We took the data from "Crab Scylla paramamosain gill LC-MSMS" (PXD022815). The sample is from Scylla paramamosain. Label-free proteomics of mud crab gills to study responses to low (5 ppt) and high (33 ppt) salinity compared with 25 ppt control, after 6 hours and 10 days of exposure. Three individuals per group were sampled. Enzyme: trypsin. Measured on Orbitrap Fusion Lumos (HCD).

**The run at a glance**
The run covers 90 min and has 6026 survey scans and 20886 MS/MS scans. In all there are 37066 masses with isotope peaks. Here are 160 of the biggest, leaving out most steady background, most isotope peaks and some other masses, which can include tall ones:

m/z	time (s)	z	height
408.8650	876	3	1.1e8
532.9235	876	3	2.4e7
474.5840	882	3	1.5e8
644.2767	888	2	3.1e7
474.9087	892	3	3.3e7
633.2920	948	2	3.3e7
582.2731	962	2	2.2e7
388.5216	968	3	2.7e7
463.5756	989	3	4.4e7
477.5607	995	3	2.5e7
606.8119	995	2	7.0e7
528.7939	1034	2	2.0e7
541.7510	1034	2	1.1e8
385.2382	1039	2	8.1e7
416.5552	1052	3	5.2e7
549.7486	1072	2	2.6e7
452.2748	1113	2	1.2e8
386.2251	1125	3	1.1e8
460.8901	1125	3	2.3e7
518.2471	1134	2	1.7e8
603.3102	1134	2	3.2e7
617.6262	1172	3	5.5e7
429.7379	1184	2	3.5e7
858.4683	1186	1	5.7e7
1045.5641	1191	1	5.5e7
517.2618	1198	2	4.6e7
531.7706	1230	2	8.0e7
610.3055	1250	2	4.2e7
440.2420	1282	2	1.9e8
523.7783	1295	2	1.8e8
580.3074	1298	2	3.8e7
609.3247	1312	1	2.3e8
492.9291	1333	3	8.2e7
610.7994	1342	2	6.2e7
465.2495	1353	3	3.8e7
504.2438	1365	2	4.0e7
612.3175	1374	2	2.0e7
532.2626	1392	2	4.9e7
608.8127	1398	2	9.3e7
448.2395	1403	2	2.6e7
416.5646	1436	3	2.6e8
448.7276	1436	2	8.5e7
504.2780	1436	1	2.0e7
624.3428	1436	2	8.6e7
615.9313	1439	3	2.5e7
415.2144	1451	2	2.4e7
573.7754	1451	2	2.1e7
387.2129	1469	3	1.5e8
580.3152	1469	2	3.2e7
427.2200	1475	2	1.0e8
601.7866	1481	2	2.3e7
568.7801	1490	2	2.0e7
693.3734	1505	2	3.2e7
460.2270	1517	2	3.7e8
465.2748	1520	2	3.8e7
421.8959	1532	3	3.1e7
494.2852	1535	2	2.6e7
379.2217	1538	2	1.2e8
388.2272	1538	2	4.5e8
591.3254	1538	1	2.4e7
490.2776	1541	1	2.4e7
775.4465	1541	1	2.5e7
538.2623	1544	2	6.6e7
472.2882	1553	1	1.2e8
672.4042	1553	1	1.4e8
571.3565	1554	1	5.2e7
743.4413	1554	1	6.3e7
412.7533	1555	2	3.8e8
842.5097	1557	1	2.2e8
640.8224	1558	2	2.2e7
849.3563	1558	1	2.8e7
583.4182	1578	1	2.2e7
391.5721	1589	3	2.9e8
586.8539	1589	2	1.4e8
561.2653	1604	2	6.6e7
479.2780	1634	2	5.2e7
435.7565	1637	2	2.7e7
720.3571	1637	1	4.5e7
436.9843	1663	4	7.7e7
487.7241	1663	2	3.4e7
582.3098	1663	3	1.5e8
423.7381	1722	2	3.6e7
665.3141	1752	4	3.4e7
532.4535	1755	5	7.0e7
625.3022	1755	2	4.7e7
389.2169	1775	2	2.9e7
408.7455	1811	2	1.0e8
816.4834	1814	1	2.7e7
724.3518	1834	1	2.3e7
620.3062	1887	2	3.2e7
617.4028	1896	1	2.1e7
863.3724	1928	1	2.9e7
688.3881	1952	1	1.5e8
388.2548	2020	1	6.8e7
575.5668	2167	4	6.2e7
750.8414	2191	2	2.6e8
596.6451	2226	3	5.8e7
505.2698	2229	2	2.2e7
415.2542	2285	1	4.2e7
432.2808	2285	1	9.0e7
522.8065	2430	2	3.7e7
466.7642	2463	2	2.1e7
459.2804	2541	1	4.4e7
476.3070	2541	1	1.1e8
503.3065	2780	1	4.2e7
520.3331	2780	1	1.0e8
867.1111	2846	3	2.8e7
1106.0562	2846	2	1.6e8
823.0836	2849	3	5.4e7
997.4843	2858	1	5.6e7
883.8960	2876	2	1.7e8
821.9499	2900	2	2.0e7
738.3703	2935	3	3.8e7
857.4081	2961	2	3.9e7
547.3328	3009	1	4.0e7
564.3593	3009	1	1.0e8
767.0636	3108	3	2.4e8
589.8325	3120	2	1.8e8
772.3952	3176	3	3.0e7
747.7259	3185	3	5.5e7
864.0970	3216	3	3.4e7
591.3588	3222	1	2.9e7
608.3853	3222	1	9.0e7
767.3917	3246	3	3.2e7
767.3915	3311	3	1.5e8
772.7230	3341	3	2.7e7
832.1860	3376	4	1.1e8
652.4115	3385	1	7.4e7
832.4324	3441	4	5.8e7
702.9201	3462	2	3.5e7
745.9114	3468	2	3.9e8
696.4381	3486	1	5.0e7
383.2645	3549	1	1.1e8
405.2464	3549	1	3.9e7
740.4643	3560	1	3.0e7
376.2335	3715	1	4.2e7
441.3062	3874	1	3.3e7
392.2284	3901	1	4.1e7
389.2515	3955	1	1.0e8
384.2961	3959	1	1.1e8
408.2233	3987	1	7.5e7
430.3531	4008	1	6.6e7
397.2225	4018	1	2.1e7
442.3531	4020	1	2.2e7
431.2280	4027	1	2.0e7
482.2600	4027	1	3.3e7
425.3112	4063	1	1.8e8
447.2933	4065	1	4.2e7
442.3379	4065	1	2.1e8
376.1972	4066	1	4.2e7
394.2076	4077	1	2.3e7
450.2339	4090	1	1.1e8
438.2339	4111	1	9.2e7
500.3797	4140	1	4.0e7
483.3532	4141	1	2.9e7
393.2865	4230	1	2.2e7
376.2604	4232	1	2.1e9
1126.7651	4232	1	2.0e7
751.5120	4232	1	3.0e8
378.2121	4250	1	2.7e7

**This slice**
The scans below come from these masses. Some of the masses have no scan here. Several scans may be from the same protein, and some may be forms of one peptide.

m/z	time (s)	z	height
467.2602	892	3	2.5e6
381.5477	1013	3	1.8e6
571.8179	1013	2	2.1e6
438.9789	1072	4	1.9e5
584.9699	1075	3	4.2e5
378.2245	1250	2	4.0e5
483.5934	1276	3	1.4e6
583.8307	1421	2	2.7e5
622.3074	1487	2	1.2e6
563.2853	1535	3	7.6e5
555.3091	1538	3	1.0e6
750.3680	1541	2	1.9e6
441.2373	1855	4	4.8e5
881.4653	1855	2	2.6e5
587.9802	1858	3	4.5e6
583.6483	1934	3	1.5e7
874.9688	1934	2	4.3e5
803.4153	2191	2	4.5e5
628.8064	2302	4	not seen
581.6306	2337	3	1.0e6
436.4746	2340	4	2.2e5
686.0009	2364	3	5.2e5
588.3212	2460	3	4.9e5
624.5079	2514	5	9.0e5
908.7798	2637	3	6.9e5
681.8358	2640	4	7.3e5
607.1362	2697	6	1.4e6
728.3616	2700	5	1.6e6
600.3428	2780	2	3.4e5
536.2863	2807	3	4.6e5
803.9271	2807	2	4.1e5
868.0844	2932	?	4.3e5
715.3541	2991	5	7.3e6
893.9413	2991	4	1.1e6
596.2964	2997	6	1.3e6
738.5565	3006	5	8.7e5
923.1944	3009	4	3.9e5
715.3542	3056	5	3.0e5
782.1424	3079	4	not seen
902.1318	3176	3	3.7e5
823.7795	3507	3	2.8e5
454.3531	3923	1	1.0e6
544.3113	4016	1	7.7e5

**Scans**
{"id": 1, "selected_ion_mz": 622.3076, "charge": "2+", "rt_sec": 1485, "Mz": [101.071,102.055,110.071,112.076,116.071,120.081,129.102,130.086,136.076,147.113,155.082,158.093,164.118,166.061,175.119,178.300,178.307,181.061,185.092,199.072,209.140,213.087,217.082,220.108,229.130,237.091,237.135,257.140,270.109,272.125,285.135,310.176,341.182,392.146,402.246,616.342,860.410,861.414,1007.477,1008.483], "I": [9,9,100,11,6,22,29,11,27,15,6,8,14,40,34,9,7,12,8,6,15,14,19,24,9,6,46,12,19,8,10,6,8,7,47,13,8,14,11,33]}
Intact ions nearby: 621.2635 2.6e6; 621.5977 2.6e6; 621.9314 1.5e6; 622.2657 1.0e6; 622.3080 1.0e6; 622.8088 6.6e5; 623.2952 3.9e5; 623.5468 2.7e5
Interpretation: VHFEDVDGVAR - 0.99
Protein: a variant or close relative of Hemocyanin subunit 1 (A0A0U1ZVT9)
Ion assignments: 175.119 -> y1 | 402.246 -> y4 | 616.342 -> y6 | 860.410 -> y8 | 1007.477 -> y9 | 237.135 -> b2 | 158.093 -> y1-17 | 229.130 -> y2-17 | 209.140 -> a2 | 257.140 -> int. HF-28 | 272.125 -> int. VDG | 285.135 -> int. HF | 392.146 -> int. FED | 102.055 -> imm(E) | 110.071 -> imm(H) | 120.081 -> imm(F)

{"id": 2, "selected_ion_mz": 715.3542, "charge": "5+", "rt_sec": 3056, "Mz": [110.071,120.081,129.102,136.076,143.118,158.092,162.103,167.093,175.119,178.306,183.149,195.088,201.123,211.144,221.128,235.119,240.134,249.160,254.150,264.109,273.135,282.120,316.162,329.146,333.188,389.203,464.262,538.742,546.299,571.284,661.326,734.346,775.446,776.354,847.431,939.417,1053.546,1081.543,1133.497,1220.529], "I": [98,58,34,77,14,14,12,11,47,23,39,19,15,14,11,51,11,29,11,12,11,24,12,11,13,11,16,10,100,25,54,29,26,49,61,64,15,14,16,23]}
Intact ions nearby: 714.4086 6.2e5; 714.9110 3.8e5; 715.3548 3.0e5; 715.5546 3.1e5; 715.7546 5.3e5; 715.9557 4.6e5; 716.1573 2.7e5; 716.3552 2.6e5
Interpretation: IYGEIRDPHLKELSQTFDPLSGHYDDGGVSAR - 0.90
Protein: a variant or close relative of Hemocyanin subunit 1 (A0A0U1ZVT9)
Ion assignments: 175.119 -> y1 | 333.188 -> y3 | 546.299 -> y6 | 661.326 -> y7 | 776.354 -> y8 | 939.417 -> y9 | 538.742 -> y10^2 | 1133.497 -> y11 | 1220.529 -> y12 | 847.431 -> b7 | 1081.543 -> b9 | 158.092 -> y1-17 | 316.162 -> b3-18 | 249.160 -> a2 | 1053.546 -> a9 | 167.093 -> int. GH-28 | 183.149 -> int. PL-28 | 195.088 -> int. GH | 201.123 -> int. LS | 211.144 -> int. PL | 235.119 -> int. PH | 264.109 -> int. SGH-18 | 282.120 -> int. SGH | 329.146 -> int. DGGV | 110.071 -> imm(H) | 120.081 -> imm(F) | 136.076 -> imm(Y)

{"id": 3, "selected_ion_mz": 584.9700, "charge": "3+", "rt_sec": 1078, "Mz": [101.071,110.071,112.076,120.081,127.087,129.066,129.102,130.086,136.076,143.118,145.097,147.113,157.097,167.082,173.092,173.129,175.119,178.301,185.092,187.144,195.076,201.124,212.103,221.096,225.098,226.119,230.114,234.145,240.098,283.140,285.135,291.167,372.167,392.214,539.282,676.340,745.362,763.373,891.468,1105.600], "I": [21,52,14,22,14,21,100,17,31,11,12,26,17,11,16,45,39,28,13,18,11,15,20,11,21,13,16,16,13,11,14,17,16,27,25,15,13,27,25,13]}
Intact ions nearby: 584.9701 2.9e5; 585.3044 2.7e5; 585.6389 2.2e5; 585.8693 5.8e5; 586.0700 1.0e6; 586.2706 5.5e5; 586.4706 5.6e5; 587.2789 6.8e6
Interpretation: M[Oxidation]TQ[Deamidated]TAAKIKSHFTGSK - 0.90
Protein: a variant or close relative of Hemocyanin subunit 1 (A0A0U1ZVT9)
Ion assignments: 147.113 -> y1 | 234.145 -> y2 | 291.167 -> y3 | 392.214 -> y4 | 539.282 -> y5 | 676.340 -> y6 | 763.373 -> y7 | 891.468 -> y8 | 129.102 -> y1-18 | 130.086 -> y1-17 | 745.362 -> y7-18 | 185.092 -> b2-64 | 221.096 -> a2 | 372.167 -> int. SHF | 110.071 -> imm(H) | 120.081 -> imm(F)

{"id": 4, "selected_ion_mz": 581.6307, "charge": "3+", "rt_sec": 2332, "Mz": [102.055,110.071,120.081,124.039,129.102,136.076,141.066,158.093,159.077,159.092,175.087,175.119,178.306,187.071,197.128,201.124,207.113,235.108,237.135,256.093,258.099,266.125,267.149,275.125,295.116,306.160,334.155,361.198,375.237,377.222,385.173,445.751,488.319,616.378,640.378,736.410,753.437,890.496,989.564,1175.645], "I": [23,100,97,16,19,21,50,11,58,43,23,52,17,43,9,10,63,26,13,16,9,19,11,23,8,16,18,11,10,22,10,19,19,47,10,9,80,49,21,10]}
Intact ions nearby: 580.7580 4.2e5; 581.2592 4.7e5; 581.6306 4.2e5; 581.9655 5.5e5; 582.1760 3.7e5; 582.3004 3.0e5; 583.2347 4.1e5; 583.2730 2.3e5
Interpretation: GESFFWVHHQLTVR - 0.99
Protein: a variant or close relative of Hemocyanin subunit 1 (A0A0U1ZVT9)
Ion assignments: 175.119 -> y1 | 375.237 -> y3 | 488.319 -> y4 | 616.378 -> y5 | 753.437 -> y6 | 377.222 -> y6^2 | 890.496 -> y7 | 445.751 -> y7^2 | 989.564 -> y8 | 1175.645 -> y9 | 187.071 -> b2 | 158.093 -> y1-17 | 736.410 -> y6-17 | 256.093 -> b3-18 | 159.077 -> a2 | 201.124 -> int. TV | 207.113 -> int. SF-28 | 235.108 -> int. SF | 237.135 -> int. VH | 266.125 -> int. HQ | 275.125 -> int. HH | 306.160 -> int. FW-28 | 334.155 -> int. FW | 102.055 -> imm(E) | 110.071 -> imm(H) | 120.081 -> imm(F) | 159.092 -> imm(W)

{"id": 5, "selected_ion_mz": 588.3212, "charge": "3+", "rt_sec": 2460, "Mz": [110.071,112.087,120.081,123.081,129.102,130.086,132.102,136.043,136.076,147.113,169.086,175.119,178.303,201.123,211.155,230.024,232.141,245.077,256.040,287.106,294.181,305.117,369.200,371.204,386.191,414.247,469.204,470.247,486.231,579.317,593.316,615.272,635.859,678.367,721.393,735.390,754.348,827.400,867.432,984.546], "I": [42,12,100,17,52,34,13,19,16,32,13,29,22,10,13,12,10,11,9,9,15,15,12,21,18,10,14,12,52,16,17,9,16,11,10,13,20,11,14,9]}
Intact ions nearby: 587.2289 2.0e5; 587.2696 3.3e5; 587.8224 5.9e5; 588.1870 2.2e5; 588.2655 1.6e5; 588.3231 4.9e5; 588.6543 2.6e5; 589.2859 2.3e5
Interpretation: RVDDERIITSLGNFK - 0.99
Protein: a variant or close relative of Hemocyanin subunit 1 (A0A0U1ZVT9)
Ion assignments: 147.113 -> y1 | 294.181 -> y2 | 371.204 -> b3 | 486.231 -> b4 | 615.272 -> b5 | 386.191 -> b6^2 | 593.316 -> b10^2 | 678.367 -> b12^2 | 735.390 -> b13^2 | 129.102 -> y1-18 | 130.086 -> y1-17 | 120.081 -> b2-17^2 | 469.204 -> b4-17 | 754.348 -> b6-17 | 867.432 -> b7-17 | 201.123 -> int. SL | 245.077 -> int. DE | 112.087 -> imm(R-17)

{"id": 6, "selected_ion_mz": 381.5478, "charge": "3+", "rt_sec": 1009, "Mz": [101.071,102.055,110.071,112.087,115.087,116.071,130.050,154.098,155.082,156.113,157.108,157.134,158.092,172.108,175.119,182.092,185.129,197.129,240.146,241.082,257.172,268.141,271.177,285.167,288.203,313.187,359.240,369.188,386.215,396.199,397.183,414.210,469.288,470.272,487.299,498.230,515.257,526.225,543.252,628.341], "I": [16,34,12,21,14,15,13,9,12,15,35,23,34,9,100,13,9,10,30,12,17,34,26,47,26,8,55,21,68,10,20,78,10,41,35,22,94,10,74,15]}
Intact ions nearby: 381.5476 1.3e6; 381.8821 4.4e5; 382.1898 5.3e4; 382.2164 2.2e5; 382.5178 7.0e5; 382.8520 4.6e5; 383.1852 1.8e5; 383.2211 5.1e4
Interpretation: RQEELQALR - 0.99
Protein: Chitin-binding type-2 domain-containing protein (O3P69_000219, A0AAW0UWD4)
Ion assignments: 175.119 -> y1 | 288.203 -> y2 | 359.240 -> y3 | 487.299 -> y4 | 285.167 -> b2 | 414.210 -> b3 | 543.252 -> b4 | 157.108 -> y1-18 | 158.092 -> y1-17 | 271.177 -> y2-17 | 469.288 -> y4-18 | 470.272 -> y4-17 | 268.141 -> b2-17 | 396.199 -> b3-18 | 397.183 -> b3-17 | 526.225 -> b4-17 | 257.172 -> a2 | 386.215 -> a3 | 515.257 -> a4 | 157.134 -> int. AL-28 | 185.129 -> int. AL | 313.187 -> int. LQA | 101.071 -> imm(Q) | 102.055 -> imm(E) | 112.087 -> imm(R-17)

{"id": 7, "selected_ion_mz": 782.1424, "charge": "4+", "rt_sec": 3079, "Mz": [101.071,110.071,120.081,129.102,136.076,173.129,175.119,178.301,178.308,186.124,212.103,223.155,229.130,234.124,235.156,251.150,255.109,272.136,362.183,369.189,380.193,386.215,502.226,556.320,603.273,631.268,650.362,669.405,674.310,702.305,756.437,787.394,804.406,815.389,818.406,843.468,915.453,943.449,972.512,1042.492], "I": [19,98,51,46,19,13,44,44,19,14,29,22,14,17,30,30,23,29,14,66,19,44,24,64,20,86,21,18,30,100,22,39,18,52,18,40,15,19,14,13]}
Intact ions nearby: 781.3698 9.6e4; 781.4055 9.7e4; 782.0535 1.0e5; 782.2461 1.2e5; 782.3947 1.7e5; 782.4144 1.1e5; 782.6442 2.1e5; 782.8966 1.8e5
Interpretation: DRTEEAIQQGKELHIEEFESSLGLPNR - 0.99
Protein: a variant or close relative of Hemocyanin subunit 1 (A0A0U1ZVT9)
Ion assignments: 175.119 -> y1 | 386.215 -> y3 | 556.320 -> y5 | 669.405 -> y6 | 756.437 -> y7 | 843.468 -> y8 | 972.512 -> y9 | 272.136 -> b2 | 502.226 -> b4 | 631.268 -> b5 | 702.305 -> b6 | 815.389 -> b7 | 943.449 -> b8 | 818.406 -> b14^2 | 369.189 -> y3-17 | 255.109 -> b2-17 | 603.273 -> a5 | 674.310 -> a6 | 787.394 -> a7 | 915.453 -> a8 | 186.124 -> int. GK | 212.103 -> int. PN | 223.155 -> int. LH-28 | 251.150 -> int. LH | 362.183 -> int. ELH-18 | 380.193 -> int. ELH | 101.071 -> imm(Q) | 110.071 -> imm(H) | 120.081 -> imm(F)

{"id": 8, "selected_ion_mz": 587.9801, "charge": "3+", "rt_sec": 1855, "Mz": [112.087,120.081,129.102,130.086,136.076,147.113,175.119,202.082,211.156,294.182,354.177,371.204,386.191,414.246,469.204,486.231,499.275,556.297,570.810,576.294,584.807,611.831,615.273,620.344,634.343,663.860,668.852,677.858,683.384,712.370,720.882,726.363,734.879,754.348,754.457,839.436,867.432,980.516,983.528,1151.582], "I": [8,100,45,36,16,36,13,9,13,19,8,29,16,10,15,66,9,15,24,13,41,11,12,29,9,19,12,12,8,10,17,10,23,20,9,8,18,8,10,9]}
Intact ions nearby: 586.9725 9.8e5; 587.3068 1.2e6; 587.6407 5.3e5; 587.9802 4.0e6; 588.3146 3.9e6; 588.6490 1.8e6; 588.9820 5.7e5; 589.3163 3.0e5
Interpretation: RVDDERIINGVSNFK - 0.99
Protein: a variant or close relative of Hemocyanin subunit 1 (A0A0U1ZVT9)
Ion assignments: 147.113 -> y1 | 294.182 -> y2 | 371.204 -> b3 | 486.231 -> b4 | 615.273 -> b5 | 386.191 -> b6^2 | 499.275 -> b8^2 | 556.297 -> b9^2 | 584.807 -> b10^2 | 634.343 -> b11^2 | 677.858 -> b12^2 | 734.879 -> b13^2 | 129.102 -> y1-18 | 130.086 -> y1-17 | 120.081 -> b2-17^2 | 354.177 -> b3-17 | 469.204 -> b4-17 | 754.348 -> b6-17 | 867.432 -> b7-17 | 980.516 -> b8-17 | 1151.582 -> b10-17 | 576.294 -> b10-17^2 | 668.852 -> b12-18^2 | 726.363 -> b13-17^2 | 202.082 -> int. SN | 112.087 -> imm(R-17)

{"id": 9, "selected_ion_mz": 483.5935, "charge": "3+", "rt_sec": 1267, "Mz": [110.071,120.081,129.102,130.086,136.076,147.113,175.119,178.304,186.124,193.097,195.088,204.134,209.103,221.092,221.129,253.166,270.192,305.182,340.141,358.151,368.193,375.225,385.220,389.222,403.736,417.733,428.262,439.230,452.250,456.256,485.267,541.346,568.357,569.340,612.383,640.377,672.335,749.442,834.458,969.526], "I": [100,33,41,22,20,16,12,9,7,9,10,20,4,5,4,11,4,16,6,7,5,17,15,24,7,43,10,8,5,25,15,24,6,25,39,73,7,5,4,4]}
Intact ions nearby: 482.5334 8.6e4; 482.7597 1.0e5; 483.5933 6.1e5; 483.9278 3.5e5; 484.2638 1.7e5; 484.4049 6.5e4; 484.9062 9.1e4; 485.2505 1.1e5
Interpretation: IRDAIAHGYFTGK - 0.99
Protein: a variant or close relative of Hemocyanin subunit 1 (A0A0U1ZVT9)
Ion assignments: 147.113 -> y1 | 204.134 -> y2 | 305.182 -> y3 | 452.250 -> y4 | 672.335 -> y6 | 270.192 -> b2 | 385.220 -> b3 | 456.256 -> b4 | 569.340 -> b5 | 640.377 -> b6 | 389.222 -> b7^2 | 834.458 -> b8 | 417.733 -> b8^2 | 129.102 -> y1-18 | 130.086 -> y1-17 | 186.124 -> y2-18 | 253.166 -> b2-17 | 368.193 -> b3-17 | 439.230 -> b4-17 | 428.262 -> a4 | 541.346 -> a5 | 612.383 -> a6 | 193.097 -> int. GY-28 | 195.088 -> int. HG | 209.103 -> int. AH | 221.092 -> int. GY | 358.151 -> int. HGY | 110.071 -> imm(H) | 120.081 -> imm(F) | 136.076 -> imm(Y)

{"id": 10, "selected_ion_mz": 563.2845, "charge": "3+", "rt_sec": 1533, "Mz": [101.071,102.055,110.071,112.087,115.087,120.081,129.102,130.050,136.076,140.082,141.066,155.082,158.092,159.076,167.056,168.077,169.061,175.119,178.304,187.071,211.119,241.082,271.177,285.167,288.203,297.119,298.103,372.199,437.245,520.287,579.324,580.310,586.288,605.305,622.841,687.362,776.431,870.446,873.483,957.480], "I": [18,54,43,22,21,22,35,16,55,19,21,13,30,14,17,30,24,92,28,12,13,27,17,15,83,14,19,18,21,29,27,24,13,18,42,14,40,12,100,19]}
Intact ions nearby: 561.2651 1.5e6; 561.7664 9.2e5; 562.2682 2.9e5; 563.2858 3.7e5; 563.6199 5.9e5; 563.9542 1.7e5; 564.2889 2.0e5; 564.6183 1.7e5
Interpretation: QGEESGARPPVYELR - 0.99
Protein: NIPSNAP domain-containing protein (O3P69_004541, A0AAW0UCF5)
Ion assignments: 175.119 -> y1 | 288.203 -> y2 | 580.310 -> y4 | 776.431 -> y6 | 873.483 -> y7 | 437.245 -> y7^2 | 579.324 -> y10^2 | 622.841 -> y11^2 | 687.362 -> y12^2 | 271.177 -> y2-17 | 168.077 -> b2-18 | 169.061 -> b2-17 | 297.119 -> b3-18 | 298.103 -> b3-17 | 101.071 -> a1 | 158.092 -> a2 | 159.076 -> int. GE-28 | 187.071 -> int. GE | 285.167 -> int. GAR | 372.199 -> int. SGAR | 586.288 -> int. PPVYE | 102.055 -> imm(E) | 112.087 -> imm(R-17) | 136.076 -> imm(Y)

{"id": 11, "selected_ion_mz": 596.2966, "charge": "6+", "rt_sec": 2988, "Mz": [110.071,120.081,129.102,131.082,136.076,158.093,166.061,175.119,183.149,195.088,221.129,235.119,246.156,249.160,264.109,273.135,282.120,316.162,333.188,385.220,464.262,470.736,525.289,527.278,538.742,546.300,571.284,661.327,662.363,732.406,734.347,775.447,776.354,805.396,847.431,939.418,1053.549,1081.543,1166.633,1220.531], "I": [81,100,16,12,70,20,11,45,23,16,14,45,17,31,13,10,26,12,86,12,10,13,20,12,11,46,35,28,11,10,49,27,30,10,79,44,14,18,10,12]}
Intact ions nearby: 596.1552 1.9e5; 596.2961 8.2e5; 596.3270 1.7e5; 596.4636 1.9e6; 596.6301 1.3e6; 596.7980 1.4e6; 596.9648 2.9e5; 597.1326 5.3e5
Same neutral mass as scan 2, in a different charge state. The peaks in common include scan 2's y1, y3, y6, y7, y8, y9, y10^2 and y12.
Interpretation: IYGEIRDPHLKELSQTFDPLSGHYDDGGVSAR - 0.90
Protein: a variant or close relative of Hemocyanin subunit 1 (A0A0U1ZVT9)
Ion assignments: 175.119 -> y1 | 246.156 -> y2 | 333.188 -> y3 | 546.300 -> y6 | 661.327 -> y7 | 776.354 -> y8 | 939.418 -> y9 | 538.742 -> y10^2 | 1220.531 -> y12 | 732.406 -> b6 | 847.431 -> b7 | 1081.543 -> b9 | 158.093 -> y1-17 | 316.162 -> b3-18 | 249.160 -> a2 | 1053.549 -> a9 | 195.088 -> int. GH | 235.119 -> int. PH | 264.109 -> int. SGH-18 | 282.120 -> int. SGH | 385.220 -> int. IRD | 110.071 -> imm(H) | 120.081 -> imm(F) | 136.076 -> imm(Y)

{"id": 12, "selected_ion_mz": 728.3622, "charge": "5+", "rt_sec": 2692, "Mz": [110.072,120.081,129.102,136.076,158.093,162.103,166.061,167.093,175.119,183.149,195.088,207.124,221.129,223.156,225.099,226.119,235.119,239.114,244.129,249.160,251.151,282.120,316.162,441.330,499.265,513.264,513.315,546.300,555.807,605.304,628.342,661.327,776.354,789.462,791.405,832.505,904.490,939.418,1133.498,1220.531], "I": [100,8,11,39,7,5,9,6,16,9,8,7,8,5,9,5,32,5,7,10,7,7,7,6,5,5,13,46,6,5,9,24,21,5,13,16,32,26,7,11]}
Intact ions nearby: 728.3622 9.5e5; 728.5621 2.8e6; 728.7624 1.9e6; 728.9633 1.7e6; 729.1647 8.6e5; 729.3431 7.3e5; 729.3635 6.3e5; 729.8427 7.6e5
Interpretation: IYDKIRDPHLEQLSHTFNPLSGHYDDGGVSAR - 0.90
Protein: a variant or close relative of Hemocyanin subunit 1 (A0A0U1ZVT9)
Ion assignments: 175.119 -> y1 | 546.300 -> y6 | 661.327 -> y7 | 776.354 -> y8 | 939.418 -> y9 | 1133.498 -> y11 | 1220.531 -> y12 | 789.462 -> b6 | 904.490 -> b7 | 158.093 -> y1-17 | 316.162 -> y3-17 | 249.160 -> a2 | 167.093 -> int. GH-28 | 195.088 -> int. GH | 207.124 -> int. PH-28 | 223.156 -> int. HL-28 | 225.099 -> int. SH | 235.119 -> int. PH | 239.114 -> int. HT | 244.129 -> int. DK | 251.151 -> int. HL | 282.120 -> int. SGH | 513.315 -> int. DKIR | 605.304 -> int. PHLEQ | 110.072 -> imm(H) | 120.081 -> imm(F) | 136.076 -> imm(Y)

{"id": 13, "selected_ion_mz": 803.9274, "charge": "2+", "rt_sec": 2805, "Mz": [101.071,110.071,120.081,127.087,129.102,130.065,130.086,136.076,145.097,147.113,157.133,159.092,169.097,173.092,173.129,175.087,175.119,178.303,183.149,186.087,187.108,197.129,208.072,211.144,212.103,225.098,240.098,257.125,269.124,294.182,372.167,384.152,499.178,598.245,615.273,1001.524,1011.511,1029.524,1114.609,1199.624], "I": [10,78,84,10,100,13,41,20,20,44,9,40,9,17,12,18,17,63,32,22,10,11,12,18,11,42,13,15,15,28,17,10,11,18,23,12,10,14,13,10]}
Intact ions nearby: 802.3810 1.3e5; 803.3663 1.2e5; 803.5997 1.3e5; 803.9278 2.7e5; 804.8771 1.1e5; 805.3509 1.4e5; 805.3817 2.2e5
Interpretation: VDDERIITSLGNFK - 0.90
Protein: a variant or close relative of Hemocyanin subunit 1 (A0A0U1ZVT9)
Ion assignments: 147.113 -> y1 | 294.182 -> y2 | 615.273 -> b5 | 1029.524 -> b9 | 1199.624 -> b11 | 129.102 -> y1-18 | 130.086 -> y1-17 | 598.245 -> b5-17 | 1011.511 -> b9-18 | 187.108 -> a2 | 1001.524 -> a9 | 120.081 -> imm(F)

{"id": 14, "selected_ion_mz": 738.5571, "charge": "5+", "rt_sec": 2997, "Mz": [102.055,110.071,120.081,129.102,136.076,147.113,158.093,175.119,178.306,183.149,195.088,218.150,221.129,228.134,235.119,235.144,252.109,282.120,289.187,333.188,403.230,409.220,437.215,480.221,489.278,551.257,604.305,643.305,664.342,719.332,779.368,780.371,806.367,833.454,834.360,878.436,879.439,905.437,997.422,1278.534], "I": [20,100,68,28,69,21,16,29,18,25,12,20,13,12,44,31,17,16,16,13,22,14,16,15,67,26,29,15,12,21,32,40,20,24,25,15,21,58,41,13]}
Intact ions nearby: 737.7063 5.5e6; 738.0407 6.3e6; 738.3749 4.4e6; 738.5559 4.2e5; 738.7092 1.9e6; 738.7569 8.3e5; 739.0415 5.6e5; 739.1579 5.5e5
Interpretation: VYEEIRDPHLKELSQTFDPLSGHYDDDGVSAR - 0.90
Protein: a variant or close relative of Hemocyanin subunit 1 (A0A0U1ZVT9)
Ion assignments: 175.119 -> y1 | 333.188 -> y3 | 489.278 -> y5 | 604.305 -> y6 | 719.332 -> y7 | 834.360 -> y8 | 997.422 -> y9 | 1278.534 -> y12 | 905.437 -> b7 | 158.093 -> y1-17 | 235.144 -> a2 | 195.088 -> int. GH | 235.119 -> int. PH | 282.120 -> int. SGH | 102.055 -> imm(E) | 110.071 -> imm(H) | 120.081 -> imm(F) | 136.076 -> imm(Y)
Probably mixed in: LGEHNIDVLEGNEQFINAAK [z=3] - 147.113 -> y1 | 218.150 -> y2 | 289.187 -> y3 | 403.230 -> y4 | 437.215 -> b4 | 551.257 -> b5 | 664.342 -> b6 | 779.368 -> b7 | 878.436 -> b8

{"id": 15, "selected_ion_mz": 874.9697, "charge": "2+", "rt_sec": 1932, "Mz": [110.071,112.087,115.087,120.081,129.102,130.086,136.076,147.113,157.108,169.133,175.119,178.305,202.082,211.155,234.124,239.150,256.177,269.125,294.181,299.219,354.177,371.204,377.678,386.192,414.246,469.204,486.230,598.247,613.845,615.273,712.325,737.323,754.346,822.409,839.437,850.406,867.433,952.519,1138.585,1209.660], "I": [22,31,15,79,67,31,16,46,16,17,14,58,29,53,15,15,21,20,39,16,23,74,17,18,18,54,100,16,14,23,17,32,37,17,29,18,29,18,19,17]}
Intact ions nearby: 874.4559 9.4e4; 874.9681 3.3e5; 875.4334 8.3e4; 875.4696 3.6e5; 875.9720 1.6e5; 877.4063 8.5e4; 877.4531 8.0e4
Interpretation: RVDDERIITGVSNFK - 0.90
Protein: a variant or close relative of Hemocyanin subunit 1 (A0A0U1ZVT9)
Ion assignments: 147.113 -> y1 | 294.181 -> y2 | 256.177 -> b2 | 371.204 -> b3 | 486.230 -> b4 | 615.273 -> b5 | 129.102 -> y1-18 | 130.086 -> y1-17 | 239.150 -> b2-17 | 354.177 -> b3-17 | 469.204 -> b4-17 | 598.247 -> b5-17 | 754.346 -> b6-17 | 867.433 -> b7-17 | 1138.585 -> b10-17 | 202.082 -> int. SN | 112.087 -> imm(R-17) | 120.081 -> imm(F)

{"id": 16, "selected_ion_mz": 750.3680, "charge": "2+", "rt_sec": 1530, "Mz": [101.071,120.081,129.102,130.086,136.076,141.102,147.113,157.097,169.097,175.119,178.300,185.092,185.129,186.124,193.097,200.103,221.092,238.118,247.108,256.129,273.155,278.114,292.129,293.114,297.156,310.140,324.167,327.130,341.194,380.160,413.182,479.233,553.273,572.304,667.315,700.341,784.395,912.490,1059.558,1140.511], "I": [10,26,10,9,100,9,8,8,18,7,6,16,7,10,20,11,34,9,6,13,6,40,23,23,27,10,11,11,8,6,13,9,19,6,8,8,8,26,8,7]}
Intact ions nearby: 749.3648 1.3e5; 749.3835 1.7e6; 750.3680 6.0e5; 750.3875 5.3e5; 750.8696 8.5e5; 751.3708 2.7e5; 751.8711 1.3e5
Interpretation: YGGYFPSRPDNVK - 0.99
Protein: a variant or close relative of Hemocyanin subunit 1 (A0A0U1ZVT9)
Ion assignments: 147.113 -> y1 | 572.304 -> y5 | 912.490 -> y8 | 1059.558 -> y9 | 221.092 -> b2 | 278.114 -> b3 | 1140.511 -> b10 | 129.102 -> y1-18 | 130.086 -> y1-17 | 193.097 -> a2 | 157.097 -> int. PS-28 | 185.092 -> int. PS | 327.130 -> int. PDN | 341.194 -> int. PSR | 553.273 -> int. PSRPD | 667.315 -> int. PSRPDN | 120.081 -> imm(F) | 136.076 -> imm(Y)

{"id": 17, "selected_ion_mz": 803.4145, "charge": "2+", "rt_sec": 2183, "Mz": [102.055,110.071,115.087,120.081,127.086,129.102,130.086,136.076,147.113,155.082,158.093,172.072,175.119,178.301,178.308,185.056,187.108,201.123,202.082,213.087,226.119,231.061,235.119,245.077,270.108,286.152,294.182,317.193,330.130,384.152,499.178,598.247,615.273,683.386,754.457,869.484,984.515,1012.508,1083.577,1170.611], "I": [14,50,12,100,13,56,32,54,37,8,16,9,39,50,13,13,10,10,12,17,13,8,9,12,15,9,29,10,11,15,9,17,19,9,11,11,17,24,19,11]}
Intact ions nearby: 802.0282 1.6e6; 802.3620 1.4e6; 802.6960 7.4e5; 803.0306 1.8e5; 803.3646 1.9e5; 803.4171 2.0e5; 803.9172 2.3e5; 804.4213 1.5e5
Against scan 8, this peptide measures about 156.10 Da lighter. Recurring here: scan 8's y1 and y2. Shifted by that mass: that scan's b4 to 330.130 (b3 here).
Interpretation: VDDERIINGVSNFK - 0.90
Protein: a variant or close relative of Hemocyanin subunit 1 (A0A0U1ZVT9)
Ion assignments: 147.113 -> y1 | 294.182 -> y2 | 330.130 -> b3 | 615.273 -> b5 | 1012.508 -> b9 | 129.102 -> y1-18 | 130.086 -> y1-17 | 598.247 -> b5-17 | 187.108 -> a2 | 984.515 -> a9 | 102.055 -> imm(E) | 120.081 -> imm(F)

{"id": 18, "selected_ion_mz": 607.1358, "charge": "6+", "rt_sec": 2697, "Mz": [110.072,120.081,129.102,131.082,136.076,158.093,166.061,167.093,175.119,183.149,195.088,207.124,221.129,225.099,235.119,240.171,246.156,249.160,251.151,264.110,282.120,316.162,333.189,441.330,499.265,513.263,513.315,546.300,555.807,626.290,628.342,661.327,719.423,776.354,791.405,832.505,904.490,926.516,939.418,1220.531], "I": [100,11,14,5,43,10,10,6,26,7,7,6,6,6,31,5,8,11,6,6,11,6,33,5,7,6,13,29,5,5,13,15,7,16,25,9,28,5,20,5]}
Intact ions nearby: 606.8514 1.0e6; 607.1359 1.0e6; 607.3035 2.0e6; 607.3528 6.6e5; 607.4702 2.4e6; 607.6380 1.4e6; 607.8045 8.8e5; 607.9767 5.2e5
The same neutral mass as scan 12, in a different charge state and at about the same time. Recurring here: that scan's b7, y1, y6, y7, y8, y9 and y12.
Interpretation: IYDKIRDPHLEQLSHTFNPLSGHYDDGGVSAR - 0.90
Protein: a variant or close relative of Hemocyanin subunit 1 (A0A0U1ZVT9)
Ion assignments: 175.119 -> y1 | 246.156 -> y2 | 333.189 -> y3 | 546.300 -> y6 | 661.327 -> y7 | 776.354 -> y8 | 939.418 -> y9 | 1220.531 -> y12 | 904.490 -> b7 | 158.093 -> y1-17 | 316.162 -> y3-17 | 249.160 -> a2 | 167.093 -> int. GH-28 | 195.088 -> int. GH | 207.124 -> int. PH-28 | 225.099 -> int. SH | 235.119 -> int. PH | 251.151 -> int. HL | 264.110 -> int. SGH-18 | 282.120 -> int. SGH | 513.315 -> int. DKIR | 110.072 -> imm(H) | 120.081 -> imm(F) | 136.076 -> imm(Y)

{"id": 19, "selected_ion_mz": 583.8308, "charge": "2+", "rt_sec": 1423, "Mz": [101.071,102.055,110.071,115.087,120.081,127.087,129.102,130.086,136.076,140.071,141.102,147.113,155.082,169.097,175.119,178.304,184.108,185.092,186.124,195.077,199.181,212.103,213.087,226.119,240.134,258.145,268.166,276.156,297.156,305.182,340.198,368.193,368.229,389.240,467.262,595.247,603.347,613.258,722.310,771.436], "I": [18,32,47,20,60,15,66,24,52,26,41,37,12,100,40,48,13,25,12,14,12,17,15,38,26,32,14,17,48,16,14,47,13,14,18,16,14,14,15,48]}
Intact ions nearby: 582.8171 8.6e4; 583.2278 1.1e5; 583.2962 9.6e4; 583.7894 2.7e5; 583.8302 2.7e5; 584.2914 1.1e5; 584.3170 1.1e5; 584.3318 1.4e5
Interpretation: GAPAVPAAGAVSAK - 0.90
Protein: RRM domain-containing protein (O3P69_000391, A0AAW0USV2)
Ion assignments: 147.113 -> y1 | 305.182 -> y3 | 603.347 -> y7 | 771.436 -> y9 | 226.119 -> b3 | 297.156 -> b4 | 129.102 -> y1-18 | 130.086 -> y1-17 | 101.071 -> a2 | 240.134 -> int. APA | 258.145 -> int. AVS | 268.166 -> int. PAV | 368.193 -> int. PAAGA | 467.262 -> int. PAAGAV

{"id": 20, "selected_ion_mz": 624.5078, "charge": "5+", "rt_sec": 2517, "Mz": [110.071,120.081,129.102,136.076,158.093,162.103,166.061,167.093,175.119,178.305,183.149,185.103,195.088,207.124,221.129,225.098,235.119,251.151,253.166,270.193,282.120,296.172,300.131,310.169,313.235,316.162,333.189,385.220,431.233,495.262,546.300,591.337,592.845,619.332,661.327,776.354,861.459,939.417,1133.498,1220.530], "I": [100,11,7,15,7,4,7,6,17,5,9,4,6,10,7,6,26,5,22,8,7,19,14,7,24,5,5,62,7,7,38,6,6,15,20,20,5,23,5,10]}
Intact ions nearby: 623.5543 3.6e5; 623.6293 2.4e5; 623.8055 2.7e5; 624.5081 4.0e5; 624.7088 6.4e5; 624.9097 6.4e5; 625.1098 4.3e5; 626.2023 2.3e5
Relative to scan 18, this peptide measures about 519.27 Da lighter. Recurring here: that scan's y1, y3, y6, y7, y8, y9 and y12. Moved by the same mass: that scan's b7 to 385.220 (b3 here).
Interpretation: IRDPHLEQLSHTFNPLSGHYDDGGVSAR - 0.90
Protein: a variant or close relative of Hemocyanin subunit 1 (A0A0U1ZVT9)
Ion assignments: 175.119 -> y1 | 333.189 -> y3 | 546.300 -> y6 | 661.327 -> y7 | 776.354 -> y8 | 939.417 -> y9 | 1133.498 -> y11 | 1220.530 -> y12 | 270.193 -> b2 | 385.220 -> b3 | 619.332 -> b5 | 310.169 -> b5^2 | 861.459 -> b7 | 431.233 -> b7^2 | 495.262 -> b8^2 | 158.093 -> y1-17 | 316.162 -> y3-17 | 253.166 -> b2-17 | 591.337 -> a5 | 167.093 -> int. GH-28 | 195.088 -> int. GH | 207.124 -> int. PH-28 | 225.098 -> int. SH | 235.119 -> int. PH | 251.151 -> int. HL | 282.120 -> int. SGH | 110.071 -> imm(H) | 120.081 -> imm(F) | 136.076 -> imm(Y)

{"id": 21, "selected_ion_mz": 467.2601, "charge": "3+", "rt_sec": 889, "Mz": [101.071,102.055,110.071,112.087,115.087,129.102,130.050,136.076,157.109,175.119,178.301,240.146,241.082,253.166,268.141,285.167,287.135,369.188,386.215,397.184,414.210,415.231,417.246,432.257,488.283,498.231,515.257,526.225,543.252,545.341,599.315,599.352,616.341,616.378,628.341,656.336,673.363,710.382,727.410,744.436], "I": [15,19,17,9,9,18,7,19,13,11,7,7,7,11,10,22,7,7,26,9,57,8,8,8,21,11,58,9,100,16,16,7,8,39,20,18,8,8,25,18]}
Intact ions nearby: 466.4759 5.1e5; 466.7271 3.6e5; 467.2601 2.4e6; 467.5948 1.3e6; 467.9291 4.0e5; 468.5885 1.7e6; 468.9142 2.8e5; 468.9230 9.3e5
Compared with scan 6, this peptide measures about 257.14 Da heavier. Recurring here: that scan's b2, b3 and b4. Moved by the same mass: scan 6's y1 to 432.257 (y3 here), y2 to 545.341 (y4 here), y3 to 616.378 (y5 here), y4 to 744.436 (y6 here).
Interpretation: RQEELQALREK - 0.99
Protein: Chitin-binding type-2 domain-containing protein (O3P69_000219, A0AAW0UWD4)
Ion assignments: 432.257 -> y3 | 545.341 -> y4 | 616.378 -> y5 | 744.436 -> y6 | 285.167 -> b2 | 414.210 -> b3 | 543.252 -> b4 | 656.336 -> b5 | 129.102 -> y1-18 | 415.231 -> y3-17 | 599.352 -> y5-17 | 727.410 -> y6-17 | 268.141 -> b2-17 | 397.184 -> b3-17 | 526.225 -> b4-17 | 386.215 -> a3 | 515.257 -> a4 | 628.341 -> a5 | 101.071 -> imm(Q) | 102.055 -> imm(E) | 112.087 -> imm(R-17)

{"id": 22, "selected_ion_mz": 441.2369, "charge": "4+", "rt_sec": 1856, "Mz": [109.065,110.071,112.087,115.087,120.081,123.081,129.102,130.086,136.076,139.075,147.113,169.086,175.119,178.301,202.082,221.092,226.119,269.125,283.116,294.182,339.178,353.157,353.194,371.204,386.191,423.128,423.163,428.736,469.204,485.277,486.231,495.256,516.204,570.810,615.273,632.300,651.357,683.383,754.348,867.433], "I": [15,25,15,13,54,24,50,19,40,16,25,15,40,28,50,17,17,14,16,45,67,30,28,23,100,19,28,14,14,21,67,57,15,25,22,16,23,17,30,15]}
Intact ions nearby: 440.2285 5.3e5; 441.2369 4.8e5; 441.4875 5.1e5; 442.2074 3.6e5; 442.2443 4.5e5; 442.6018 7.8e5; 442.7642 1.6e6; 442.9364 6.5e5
Same neutral mass as scan 8, at another charge and at about the same time. Recurring here: that scan's b3, b4, b5, b6^2, y1 and y2.
Interpretation: RVDDERIINGVSNFK - 0.99
Protein: a variant or close relative of Hemocyanin subunit 1 (A0A0U1ZVT9)
Ion assignments: 147.113 -> y1 | 294.182 -> y2 | 495.256 -> y4 | 371.204 -> b3 | 486.231 -> b4 | 615.273 -> b5 | 386.191 -> b6^2 | 129.102 -> y1-18 | 130.086 -> y1-17 | 120.081 -> b2-17^2 | 353.194 -> b3-18 | 469.204 -> b4-17 | 754.348 -> b6-17 | 867.433 -> b7-17 | 202.082 -> int. SN | 516.204 -> int. DDER | 112.087 -> imm(R-17)

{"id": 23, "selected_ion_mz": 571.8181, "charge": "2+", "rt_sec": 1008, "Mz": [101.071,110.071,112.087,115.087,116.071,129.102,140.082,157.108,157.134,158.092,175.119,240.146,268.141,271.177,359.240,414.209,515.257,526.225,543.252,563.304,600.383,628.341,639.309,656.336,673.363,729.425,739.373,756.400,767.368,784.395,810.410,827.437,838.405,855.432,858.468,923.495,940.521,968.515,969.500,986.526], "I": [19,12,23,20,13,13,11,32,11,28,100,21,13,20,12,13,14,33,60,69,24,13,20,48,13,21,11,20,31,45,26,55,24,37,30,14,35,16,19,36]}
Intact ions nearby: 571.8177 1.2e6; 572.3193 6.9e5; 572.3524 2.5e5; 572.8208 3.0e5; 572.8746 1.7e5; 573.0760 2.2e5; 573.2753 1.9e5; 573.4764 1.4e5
Same neutral mass as scan 6, in a different charge state and at about the same time. Recurring here: that scan's b3, b4, y1 and y3.
Interpretation: RQEELQALR - 0.99
Protein: Chitin-binding type-2 domain-containing protein (O3P69_000219, A0AAW0UWD4)
Ion assignments: 175.119 -> y1 | 359.240 -> y3 | 600.383 -> y5 | 729.425 -> y6 | 858.468 -> y7 | 986.526 -> y8 | 414.209 -> b3 | 543.252 -> b4 | 656.336 -> b5 | 784.395 -> b6 | 855.432 -> b7 | 968.515 -> b8 | 157.108 -> y1-18 | 158.092 -> y1-17 | 271.177 -> y2-17 | 969.500 -> y8-17 | 268.141 -> b2-17 | 526.225 -> b4-17 | 639.309 -> b5-17 | 767.368 -> b6-17 | 838.405 -> b7-17 | 515.257 -> a4 | 628.341 -> a5 | 756.400 -> a6 | 827.437 -> a7 | 940.521 -> a8 | 563.304 -> parent-17^2 | 101.071 -> imm(Q) | 112.087 -> imm(R-17)

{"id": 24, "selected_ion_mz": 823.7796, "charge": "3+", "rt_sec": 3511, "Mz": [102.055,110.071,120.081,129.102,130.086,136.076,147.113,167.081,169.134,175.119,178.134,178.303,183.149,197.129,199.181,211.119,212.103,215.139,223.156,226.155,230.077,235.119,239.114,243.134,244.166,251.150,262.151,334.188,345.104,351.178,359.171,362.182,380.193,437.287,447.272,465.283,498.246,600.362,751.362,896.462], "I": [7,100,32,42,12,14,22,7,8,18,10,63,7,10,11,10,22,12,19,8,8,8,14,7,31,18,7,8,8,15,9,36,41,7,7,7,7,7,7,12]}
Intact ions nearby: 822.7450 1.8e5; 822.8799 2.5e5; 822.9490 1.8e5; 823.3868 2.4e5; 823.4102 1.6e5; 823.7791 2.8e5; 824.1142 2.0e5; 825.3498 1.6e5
Interpretation: ELHIEEFESSLGLPNRFLIPK selected as M+1 - 0.90
Protein: a variant or close relative of Hemocyanin subunit 1 (A0A0U1ZVT9)
Ion assignments: 147.113 -> y1 | 244.166 -> y2 | 243.134 -> b2 | 380.193 -> b3 | 751.362 -> b6 | 129.102 -> y1-18 | 130.086 -> y1-17 | 226.155 -> y2-18 | 362.182 -> b3-18 | 102.055 -> a1 | 215.139 -> a2 | 212.103 -> int. PN | 223.156 -> int. LH-28 | 251.150 -> int. LH | 110.071 -> imm(H) | 120.081 -> imm(F)

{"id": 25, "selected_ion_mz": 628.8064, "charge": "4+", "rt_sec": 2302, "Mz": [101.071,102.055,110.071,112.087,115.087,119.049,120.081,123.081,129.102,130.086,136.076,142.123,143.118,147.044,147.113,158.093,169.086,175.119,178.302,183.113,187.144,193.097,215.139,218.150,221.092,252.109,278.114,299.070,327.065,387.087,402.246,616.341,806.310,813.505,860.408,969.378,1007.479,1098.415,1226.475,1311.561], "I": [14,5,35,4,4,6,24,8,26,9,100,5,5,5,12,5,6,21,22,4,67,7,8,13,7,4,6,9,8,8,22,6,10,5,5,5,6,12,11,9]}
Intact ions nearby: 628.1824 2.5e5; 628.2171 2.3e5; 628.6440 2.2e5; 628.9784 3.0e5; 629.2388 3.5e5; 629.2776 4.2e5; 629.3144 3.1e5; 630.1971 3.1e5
Interpretation: YGGYFPSRPDKVHFEDVDGVAR selected as M+1 - 0.90
Protein: a variant or close relative of Hemocyanin subunit 1 (A0A0U1ZVT9)
Ion assignments: 175.119 -> y1 | 402.246 -> y4 | 616.341 -> y6 | 860.408 -> y8 | 1007.479 -> y9 | 221.092 -> b2 | 278.114 -> b3 | 158.093 -> y1-17 | 193.097 -> a2 | 102.055 -> imm(E) | 110.071 -> imm(H) | 112.087 -> imm(R-17) | 120.081 -> imm(F) | 136.076 -> imm(Y)

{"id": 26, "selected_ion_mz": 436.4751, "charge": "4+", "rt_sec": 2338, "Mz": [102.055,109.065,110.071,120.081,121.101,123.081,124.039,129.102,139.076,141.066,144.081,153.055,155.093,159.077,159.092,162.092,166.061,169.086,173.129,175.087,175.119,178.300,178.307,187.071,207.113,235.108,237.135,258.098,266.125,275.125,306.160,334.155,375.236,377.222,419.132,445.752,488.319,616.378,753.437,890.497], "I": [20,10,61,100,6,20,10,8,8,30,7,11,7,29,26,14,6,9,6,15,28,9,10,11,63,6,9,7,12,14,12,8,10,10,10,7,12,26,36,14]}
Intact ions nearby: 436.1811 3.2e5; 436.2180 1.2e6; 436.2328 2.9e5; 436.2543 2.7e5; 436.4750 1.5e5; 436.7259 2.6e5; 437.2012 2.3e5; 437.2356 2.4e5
The same neutral mass as scan 4, in a different charge state and at about the same time. Shared peaks include scan 4's y1, y3, y4, y5, y6, y6^2, y7 and y7^2.
Interpretation: GESFFWVHHQLTVR - 0.99
Protein: a variant or close relative of Hemocyanin subunit 1 (A0A0U1ZVT9)
Ion assignments: 175.119 -> y1 | 375.236 -> y3 | 488.319 -> y4 | 616.378 -> y5 | 753.437 -> y6 | 377.222 -> y6^2 | 890.497 -> y7 | 445.752 -> y7^2 | 187.071 -> b2 | 159.077 -> a2 | 207.113 -> int. SF-28 | 235.108 -> int. SF | 237.135 -> int. VH | 266.125 -> int. HQ | 275.125 -> int. HH | 306.160 -> int. FW-28 | 334.155 -> int. FW | 102.055 -> imm(E) | 110.071 -> imm(H) | 120.081 -> imm(F) | 159.092 -> imm(W)

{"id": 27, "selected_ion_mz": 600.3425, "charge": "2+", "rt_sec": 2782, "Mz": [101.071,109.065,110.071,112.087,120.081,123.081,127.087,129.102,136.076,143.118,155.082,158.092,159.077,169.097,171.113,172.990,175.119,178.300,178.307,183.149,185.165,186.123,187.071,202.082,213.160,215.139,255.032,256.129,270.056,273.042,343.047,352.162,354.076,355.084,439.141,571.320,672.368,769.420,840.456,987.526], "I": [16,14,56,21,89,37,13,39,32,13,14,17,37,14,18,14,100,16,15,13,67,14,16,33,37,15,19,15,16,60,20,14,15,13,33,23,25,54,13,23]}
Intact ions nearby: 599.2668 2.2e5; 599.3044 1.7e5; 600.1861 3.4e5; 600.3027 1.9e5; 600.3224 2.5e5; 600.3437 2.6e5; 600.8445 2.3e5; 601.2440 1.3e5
Interpretation: LVFAPTGPLER - 0.99
Protein: Cytosol aminopeptidase domain-containing protein (O3P69_003824, A0AAW0UFT0)
Ion assignments: 175.119 -> y1 | 571.320 -> y5 | 672.368 -> y6 | 769.420 -> y7 | 840.456 -> y8 | 987.526 -> y9 | 213.160 -> b2 | 158.092 -> y1-17 | 185.165 -> a2 | 127.087 -> int. GP-28 | 155.082 -> int. GP | 159.077 -> int. TG | 169.097 -> int. AP | 256.129 -> int. PTG | 112.087 -> imm(R-17) | 120.081 -> imm(F)

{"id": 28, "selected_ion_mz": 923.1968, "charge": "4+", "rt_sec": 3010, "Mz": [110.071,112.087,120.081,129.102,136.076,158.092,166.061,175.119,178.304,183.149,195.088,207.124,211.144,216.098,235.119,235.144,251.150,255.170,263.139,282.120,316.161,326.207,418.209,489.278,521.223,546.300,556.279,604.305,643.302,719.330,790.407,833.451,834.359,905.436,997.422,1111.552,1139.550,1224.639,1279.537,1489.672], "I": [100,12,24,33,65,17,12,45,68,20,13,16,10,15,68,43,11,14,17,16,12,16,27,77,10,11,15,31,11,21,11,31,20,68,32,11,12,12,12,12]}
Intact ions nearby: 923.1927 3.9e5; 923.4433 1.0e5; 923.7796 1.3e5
Interpretation: VYEEIRDPHLKELSQTFDPLSGHYDDDGVSAR selected as M+1 - 0.90
Protein: a variant or close relative of Hemocyanin subunit 1 (A0A0U1ZVT9)
Ion assignments: 175.119 -> y1 | 489.278 -> y5 | 604.305 -> y6 | 719.330 -> y7 | 834.359 -> y8 | 997.422 -> y9 | 263.139 -> b2 | 521.223 -> b4 | 790.407 -> b6 | 905.436 -> b7 | 1139.550 -> b9 | 158.092 -> y1-17 | 316.161 -> y3-17 | 235.144 -> a2 | 1111.552 -> a9 | 183.149 -> int. PL-28 | 195.088 -> int. GH | 207.124 -> int. PH-28 | 211.144 -> int. PL | 216.098 -> int. SQ | 235.119 -> int. PH | 251.150 -> int. HL | 282.120 -> int. SGH | 110.071 -> imm(H) | 112.087 -> imm(R-17) | 120.081 -> imm(F) | 136.076 -> imm(Y)

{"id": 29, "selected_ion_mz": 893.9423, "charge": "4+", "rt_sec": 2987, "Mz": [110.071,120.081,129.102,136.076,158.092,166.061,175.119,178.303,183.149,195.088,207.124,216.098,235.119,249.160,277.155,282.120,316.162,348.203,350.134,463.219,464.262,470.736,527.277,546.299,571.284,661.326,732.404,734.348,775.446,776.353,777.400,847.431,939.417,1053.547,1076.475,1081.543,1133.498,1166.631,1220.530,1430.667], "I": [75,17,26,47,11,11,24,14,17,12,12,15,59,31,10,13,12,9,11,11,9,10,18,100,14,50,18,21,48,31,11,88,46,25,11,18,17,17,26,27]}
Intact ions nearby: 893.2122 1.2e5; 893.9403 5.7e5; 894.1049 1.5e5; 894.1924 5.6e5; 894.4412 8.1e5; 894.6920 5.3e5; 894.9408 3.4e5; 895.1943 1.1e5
The same neutral mass as scan 11, in a different charge state and at about the same time. The peaks in common include that scan's b7, b9, y1, y6, y7, y8, y9 and y12.
Interpretation: IYGEIRDPHLKELSQTFDPLSGHYDDGGVSAR - 0.90
Protein: a variant or close relative of Hemocyanin subunit 1 (A0A0U1ZVT9)
Ion assignments: 175.119 -> y1 | 546.299 -> y6 | 661.326 -> y7 | 776.353 -> y8 | 939.417 -> y9 | 1076.475 -> y10 | 1133.498 -> y11 | 1220.530 -> y12 | 1430.667 -> y14 | 277.155 -> b2 | 463.219 -> b4 | 732.404 -> b6 | 847.431 -> b7 | 1081.543 -> b9 | 158.092 -> y1-17 | 316.162 -> b3-18 | 249.160 -> a2 | 1053.547 -> a9 | 195.088 -> int. GH | 207.124 -> int. PH-28 | 216.098 -> int. SQ | 235.119 -> int. PH | 282.120 -> int. SGH | 348.203 -> int. PHL | 350.134 -> int. YGE | 110.071 -> imm(H) | 120.081 -> imm(F) | 136.076 -> imm(Y)

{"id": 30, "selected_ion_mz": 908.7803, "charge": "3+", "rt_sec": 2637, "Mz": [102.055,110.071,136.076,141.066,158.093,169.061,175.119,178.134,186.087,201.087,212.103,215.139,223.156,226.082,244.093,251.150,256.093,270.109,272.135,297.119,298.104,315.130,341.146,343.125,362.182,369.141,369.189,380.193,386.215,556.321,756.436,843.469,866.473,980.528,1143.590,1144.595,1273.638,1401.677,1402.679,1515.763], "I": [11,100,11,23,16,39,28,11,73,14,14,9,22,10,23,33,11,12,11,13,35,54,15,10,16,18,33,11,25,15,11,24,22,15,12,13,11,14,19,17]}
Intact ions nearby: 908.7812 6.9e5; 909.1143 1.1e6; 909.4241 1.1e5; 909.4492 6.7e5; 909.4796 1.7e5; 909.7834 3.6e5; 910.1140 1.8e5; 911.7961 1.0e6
Interpretation: ANEALTSGSELHLEEYHSSLGLPNR - 0.90
Protein: a variant or close relative of Hemocyanin subunit 1 (A0A0U1ZVT9)
Ion assignments: 175.119 -> y1 | 386.215 -> y3 | 556.321 -> y5 | 756.436 -> y7 | 843.469 -> y8 | 980.528 -> y9 | 1143.590 -> y10 | 1401.677 -> y12 | 186.087 -> b2 | 315.130 -> b3 | 272.135 -> y2-17 | 369.189 -> y3-17 | 169.061 -> b2-17 | 297.119 -> b3-18 | 298.104 -> b3-17 | 369.141 -> b4-17 | 158.093 -> a2 | 201.087 -> int. EA | 212.103 -> int. PN | 215.139 -> int. LT | 223.156 -> int. LH-28 | 226.082 -> int. NE-18 | 244.093 -> int. NE | 251.150 -> int. LH | 362.182 -> int. ELH-18 | 380.193 -> int. ELH | 102.055 -> imm(E) | 110.071 -> imm(H) | 136.076 -> imm(Y) | 1144.595 -> y10+i | 1402.679 -> y12+i

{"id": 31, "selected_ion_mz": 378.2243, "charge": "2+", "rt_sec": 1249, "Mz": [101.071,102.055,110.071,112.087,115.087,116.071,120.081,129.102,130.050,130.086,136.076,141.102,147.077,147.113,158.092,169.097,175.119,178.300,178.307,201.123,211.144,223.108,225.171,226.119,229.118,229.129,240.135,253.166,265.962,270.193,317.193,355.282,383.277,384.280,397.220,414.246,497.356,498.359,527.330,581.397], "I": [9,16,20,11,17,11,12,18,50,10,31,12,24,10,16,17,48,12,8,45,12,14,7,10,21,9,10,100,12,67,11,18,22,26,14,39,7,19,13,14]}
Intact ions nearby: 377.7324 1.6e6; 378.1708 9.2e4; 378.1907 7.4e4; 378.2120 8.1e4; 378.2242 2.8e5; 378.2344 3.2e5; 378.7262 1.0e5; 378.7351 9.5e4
Interpretation: VELPAAR - 0.95
Protein: Cytosol aminopeptidase domain-containing protein (O3P69_003824, A0AAW0UFT0)
Ion assignments: 175.119 -> y1 | 317.193 -> y3 | 414.246 -> y4 | 527.330 -> y5 | 229.118 -> b2 | 158.092 -> y1-17 | 229.129 -> y2-17 | 397.220 -> y4-17 | 201.123 -> a2 | 240.135 -> int. PAA | 102.055 -> imm(E) | 112.087 -> imm(R-17)

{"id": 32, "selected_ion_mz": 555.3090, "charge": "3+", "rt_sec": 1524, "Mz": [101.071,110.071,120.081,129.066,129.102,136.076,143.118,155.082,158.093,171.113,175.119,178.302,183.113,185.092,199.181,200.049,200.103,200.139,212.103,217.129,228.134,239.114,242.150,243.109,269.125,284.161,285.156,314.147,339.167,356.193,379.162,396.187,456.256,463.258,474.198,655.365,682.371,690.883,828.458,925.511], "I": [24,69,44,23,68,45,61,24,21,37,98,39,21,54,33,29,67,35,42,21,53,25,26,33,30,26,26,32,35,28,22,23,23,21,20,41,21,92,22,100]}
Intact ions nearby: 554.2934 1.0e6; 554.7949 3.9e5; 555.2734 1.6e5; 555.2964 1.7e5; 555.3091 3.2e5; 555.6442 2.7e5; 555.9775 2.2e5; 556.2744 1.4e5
Interpretation: [Acetyl]-AAVAVERPPAEEKVR - 0.90
Protein: Septin (V9I2Z6)
Ion assignments: 175.119 -> y1 | 828.458 -> y7 | 925.511 -> y8 | 463.258 -> y8^2 | 655.365 -> y11^2 | 690.883 -> y12^2 | 185.092 -> b2 | 284.161 -> b3 | 158.093 -> y1-17 | 682.371 -> y12-17^2 | 242.150 -> int. AVA | 456.256 -> int. AVER

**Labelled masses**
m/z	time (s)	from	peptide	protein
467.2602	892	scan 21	RQEELQALREK	Chitin-binding type-2 domain-containing protein (A0AAW0UWD4)
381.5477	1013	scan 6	RQEELQALR	Chitin-binding type-2 domain-containing protein (A0AAW0UWD4)
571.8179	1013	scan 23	RQEELQALR	Chitin-binding type-2 domain-containing protein (A0AAW0UWD4)
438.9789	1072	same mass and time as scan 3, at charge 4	M[Oxidation]TQ[Deamidated]TAAKIKSHFTGSK	a variant or close relative of Hemocyanin subunit 1 (A0A0U1ZVT9)
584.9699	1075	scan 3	M[Oxidation]TQ[Deamidated]TAAKIKSHFTGSK	a variant or close relative of Hemocyanin subunit 1 (A0A0U1ZVT9)
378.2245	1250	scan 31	VELPAAR	Cytosol aminopeptidase domain-containing protein (A0AAW0UFT0)
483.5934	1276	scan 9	IRDAIAHGYFTGK	a variant or close relative of Hemocyanin subunit 1 (A0A0U1ZVT9)
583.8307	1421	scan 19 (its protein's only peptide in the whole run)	GAPAVPAAGAVSAK	RRM domain-containing protein (A0AAW0USV2) (rests on one peptide)
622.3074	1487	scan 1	VHFEDVDGVAR	a variant or close relative of Hemocyanin subunit 1 (A0A0U1ZVT9)
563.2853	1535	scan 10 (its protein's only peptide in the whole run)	QGEESGARPPVYELR	NIPSNAP domain-containing protein (A0AAW0UCF5) (rests on one peptide)
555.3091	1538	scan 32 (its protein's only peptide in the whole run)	[Acetyl]-AAVAVERPPAEEKVR	Septin (V9I2Z6) (rests on one peptide)
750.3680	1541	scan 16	YGGYFPSRPDNVK	a variant or close relative of Hemocyanin subunit 1 (A0A0U1ZVT9)
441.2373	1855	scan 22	RVDDERIINGVSNFK	a variant or close relative of Hemocyanin subunit 1 (A0A0U1ZVT9)
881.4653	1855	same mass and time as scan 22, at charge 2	RVDDERIINGVSNFK	a variant or close relative of Hemocyanin subunit 1 (A0A0U1ZVT9)
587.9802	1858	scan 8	RVDDERIINGVSNFK	a variant or close relative of Hemocyanin subunit 1 (A0A0U1ZVT9)
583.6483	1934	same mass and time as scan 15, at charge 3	RVDDERIITGVSNFK	a variant or close relative of Hemocyanin subunit 1 (A0A0U1ZVT9)
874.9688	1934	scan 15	RVDDERIITGVSNFK	a variant or close relative of Hemocyanin subunit 1 (A0A0U1ZVT9)
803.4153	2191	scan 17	VDDERIINGVSNFK	a variant or close relative of Hemocyanin subunit 1 (A0A0U1ZVT9)
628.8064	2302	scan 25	YGGYFPSRPDKVHFEDVDGVAR selected as M+1	a variant or close relative of Hemocyanin subunit 1 (A0A0U1ZVT9)
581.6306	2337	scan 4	GESFFWVHHQLTVR	a variant or close relative of Hemocyanin subunit 1 (A0A0U1ZVT9)
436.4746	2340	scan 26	GESFFWVHHQLTVR	a variant or close relative of Hemocyanin subunit 1 (A0A0U1ZVT9)
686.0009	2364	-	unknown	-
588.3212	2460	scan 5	RVDDERIITSLGNFK	a variant or close relative of Hemocyanin subunit 1 (A0A0U1ZVT9)
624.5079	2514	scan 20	IRDPHLEQLSHTFNPLSGHYDDGGVSAR	a variant or close relative of Hemocyanin subunit 1 (A0A0U1ZVT9)
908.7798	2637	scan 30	ANEALTSGSELHLEEYHSSLGLPNR	a variant or close relative of Hemocyanin subunit 1 (A0A0U1ZVT9)
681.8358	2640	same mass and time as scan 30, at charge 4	ANEALTSGSELHLEEYHSSLGLPNR	a variant or close relative of Hemocyanin subunit 1 (A0A0U1ZVT9)
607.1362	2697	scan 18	IYDKIRDPHLEQLSHTFNPLSGHYDDGGVSAR	a variant or close relative of Hemocyanin subunit 1 (A0A0U1ZVT9)
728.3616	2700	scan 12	IYDKIRDPHLEQLSHTFNPLSGHYDDGGVSAR	a variant or close relative of Hemocyanin subunit 1 (A0A0U1ZVT9)
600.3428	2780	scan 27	LVFAPTGPLER	Cytosol aminopeptidase domain-containing protein (A0AAW0UFT0)
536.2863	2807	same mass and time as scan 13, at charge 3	VDDERIITSLGNFK	a variant or close relative of Hemocyanin subunit 1 (A0A0U1ZVT9)
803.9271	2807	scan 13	VDDERIITSLGNFK	a variant or close relative of Hemocyanin subunit 1 (A0A0U1ZVT9)
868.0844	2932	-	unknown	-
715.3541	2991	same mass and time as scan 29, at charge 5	IYGEIRDPHLKELSQTFDPLSGHYDDGGVSAR	a variant or close relative of Hemocyanin subunit 1 (A0A0U1ZVT9)
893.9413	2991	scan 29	IYGEIRDPHLKELSQTFDPLSGHYDDGGVSAR	a variant or close relative of Hemocyanin subunit 1 (A0A0U1ZVT9)
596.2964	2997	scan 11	IYGEIRDPHLKELSQTFDPLSGHYDDGGVSAR	a variant or close relative of Hemocyanin subunit 1 (A0A0U1ZVT9)
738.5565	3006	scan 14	VYEEIRDPHLKELSQTFDPLSGHYDDDGVSAR	a variant or close relative of Hemocyanin subunit 1 (A0A0U1ZVT9)
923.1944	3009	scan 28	VYEEIRDPHLKELSQTFDPLSGHYDDDGVSAR selected as M+1	a variant or close relative of Hemocyanin subunit 1 (A0A0U1ZVT9)
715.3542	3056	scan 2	IYGEIRDPHLKELSQTFDPLSGHYDDGGVSAR	a variant or close relative of Hemocyanin subunit 1 (A0A0U1ZVT9)
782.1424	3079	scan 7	DRTEEAIQQGKELHIEEFESSLGLPNR	a variant or close relative of Hemocyanin subunit 1 (A0A0U1ZVT9)
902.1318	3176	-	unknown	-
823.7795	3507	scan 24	ELHIEEFESSLGLPNRFLIPK selected as M+1	a variant or close relative of Hemocyanin subunit 1 (A0A0U1ZVT9)
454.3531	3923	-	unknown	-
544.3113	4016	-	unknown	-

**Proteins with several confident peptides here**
- Scans 1, 2, 3, 4, 5, 7, 8, 9, 11, 12, 13, 14, 15, 16, 17, 18, 20, 22, 24, 25, 26, 28, 29 and 30: 18 peptides of Hemocyanin subunit 1 (A0A0U1ZVT9) or of its close relatives.
- Scans 6, 21 and 23: 2 peptides of Chitin-binding type-2 domain-containing protein (O3P69_000219, A0AAW0UWD4). These scans cover residues 237-247 of its 257 residues.
- Scans 27 and 31: 2 peptides of Cytosol aminopeptidase domain-containing protein (O3P69_003824, A0AAW0UFT0). These scans cover residues 81-98 of its 528 residues.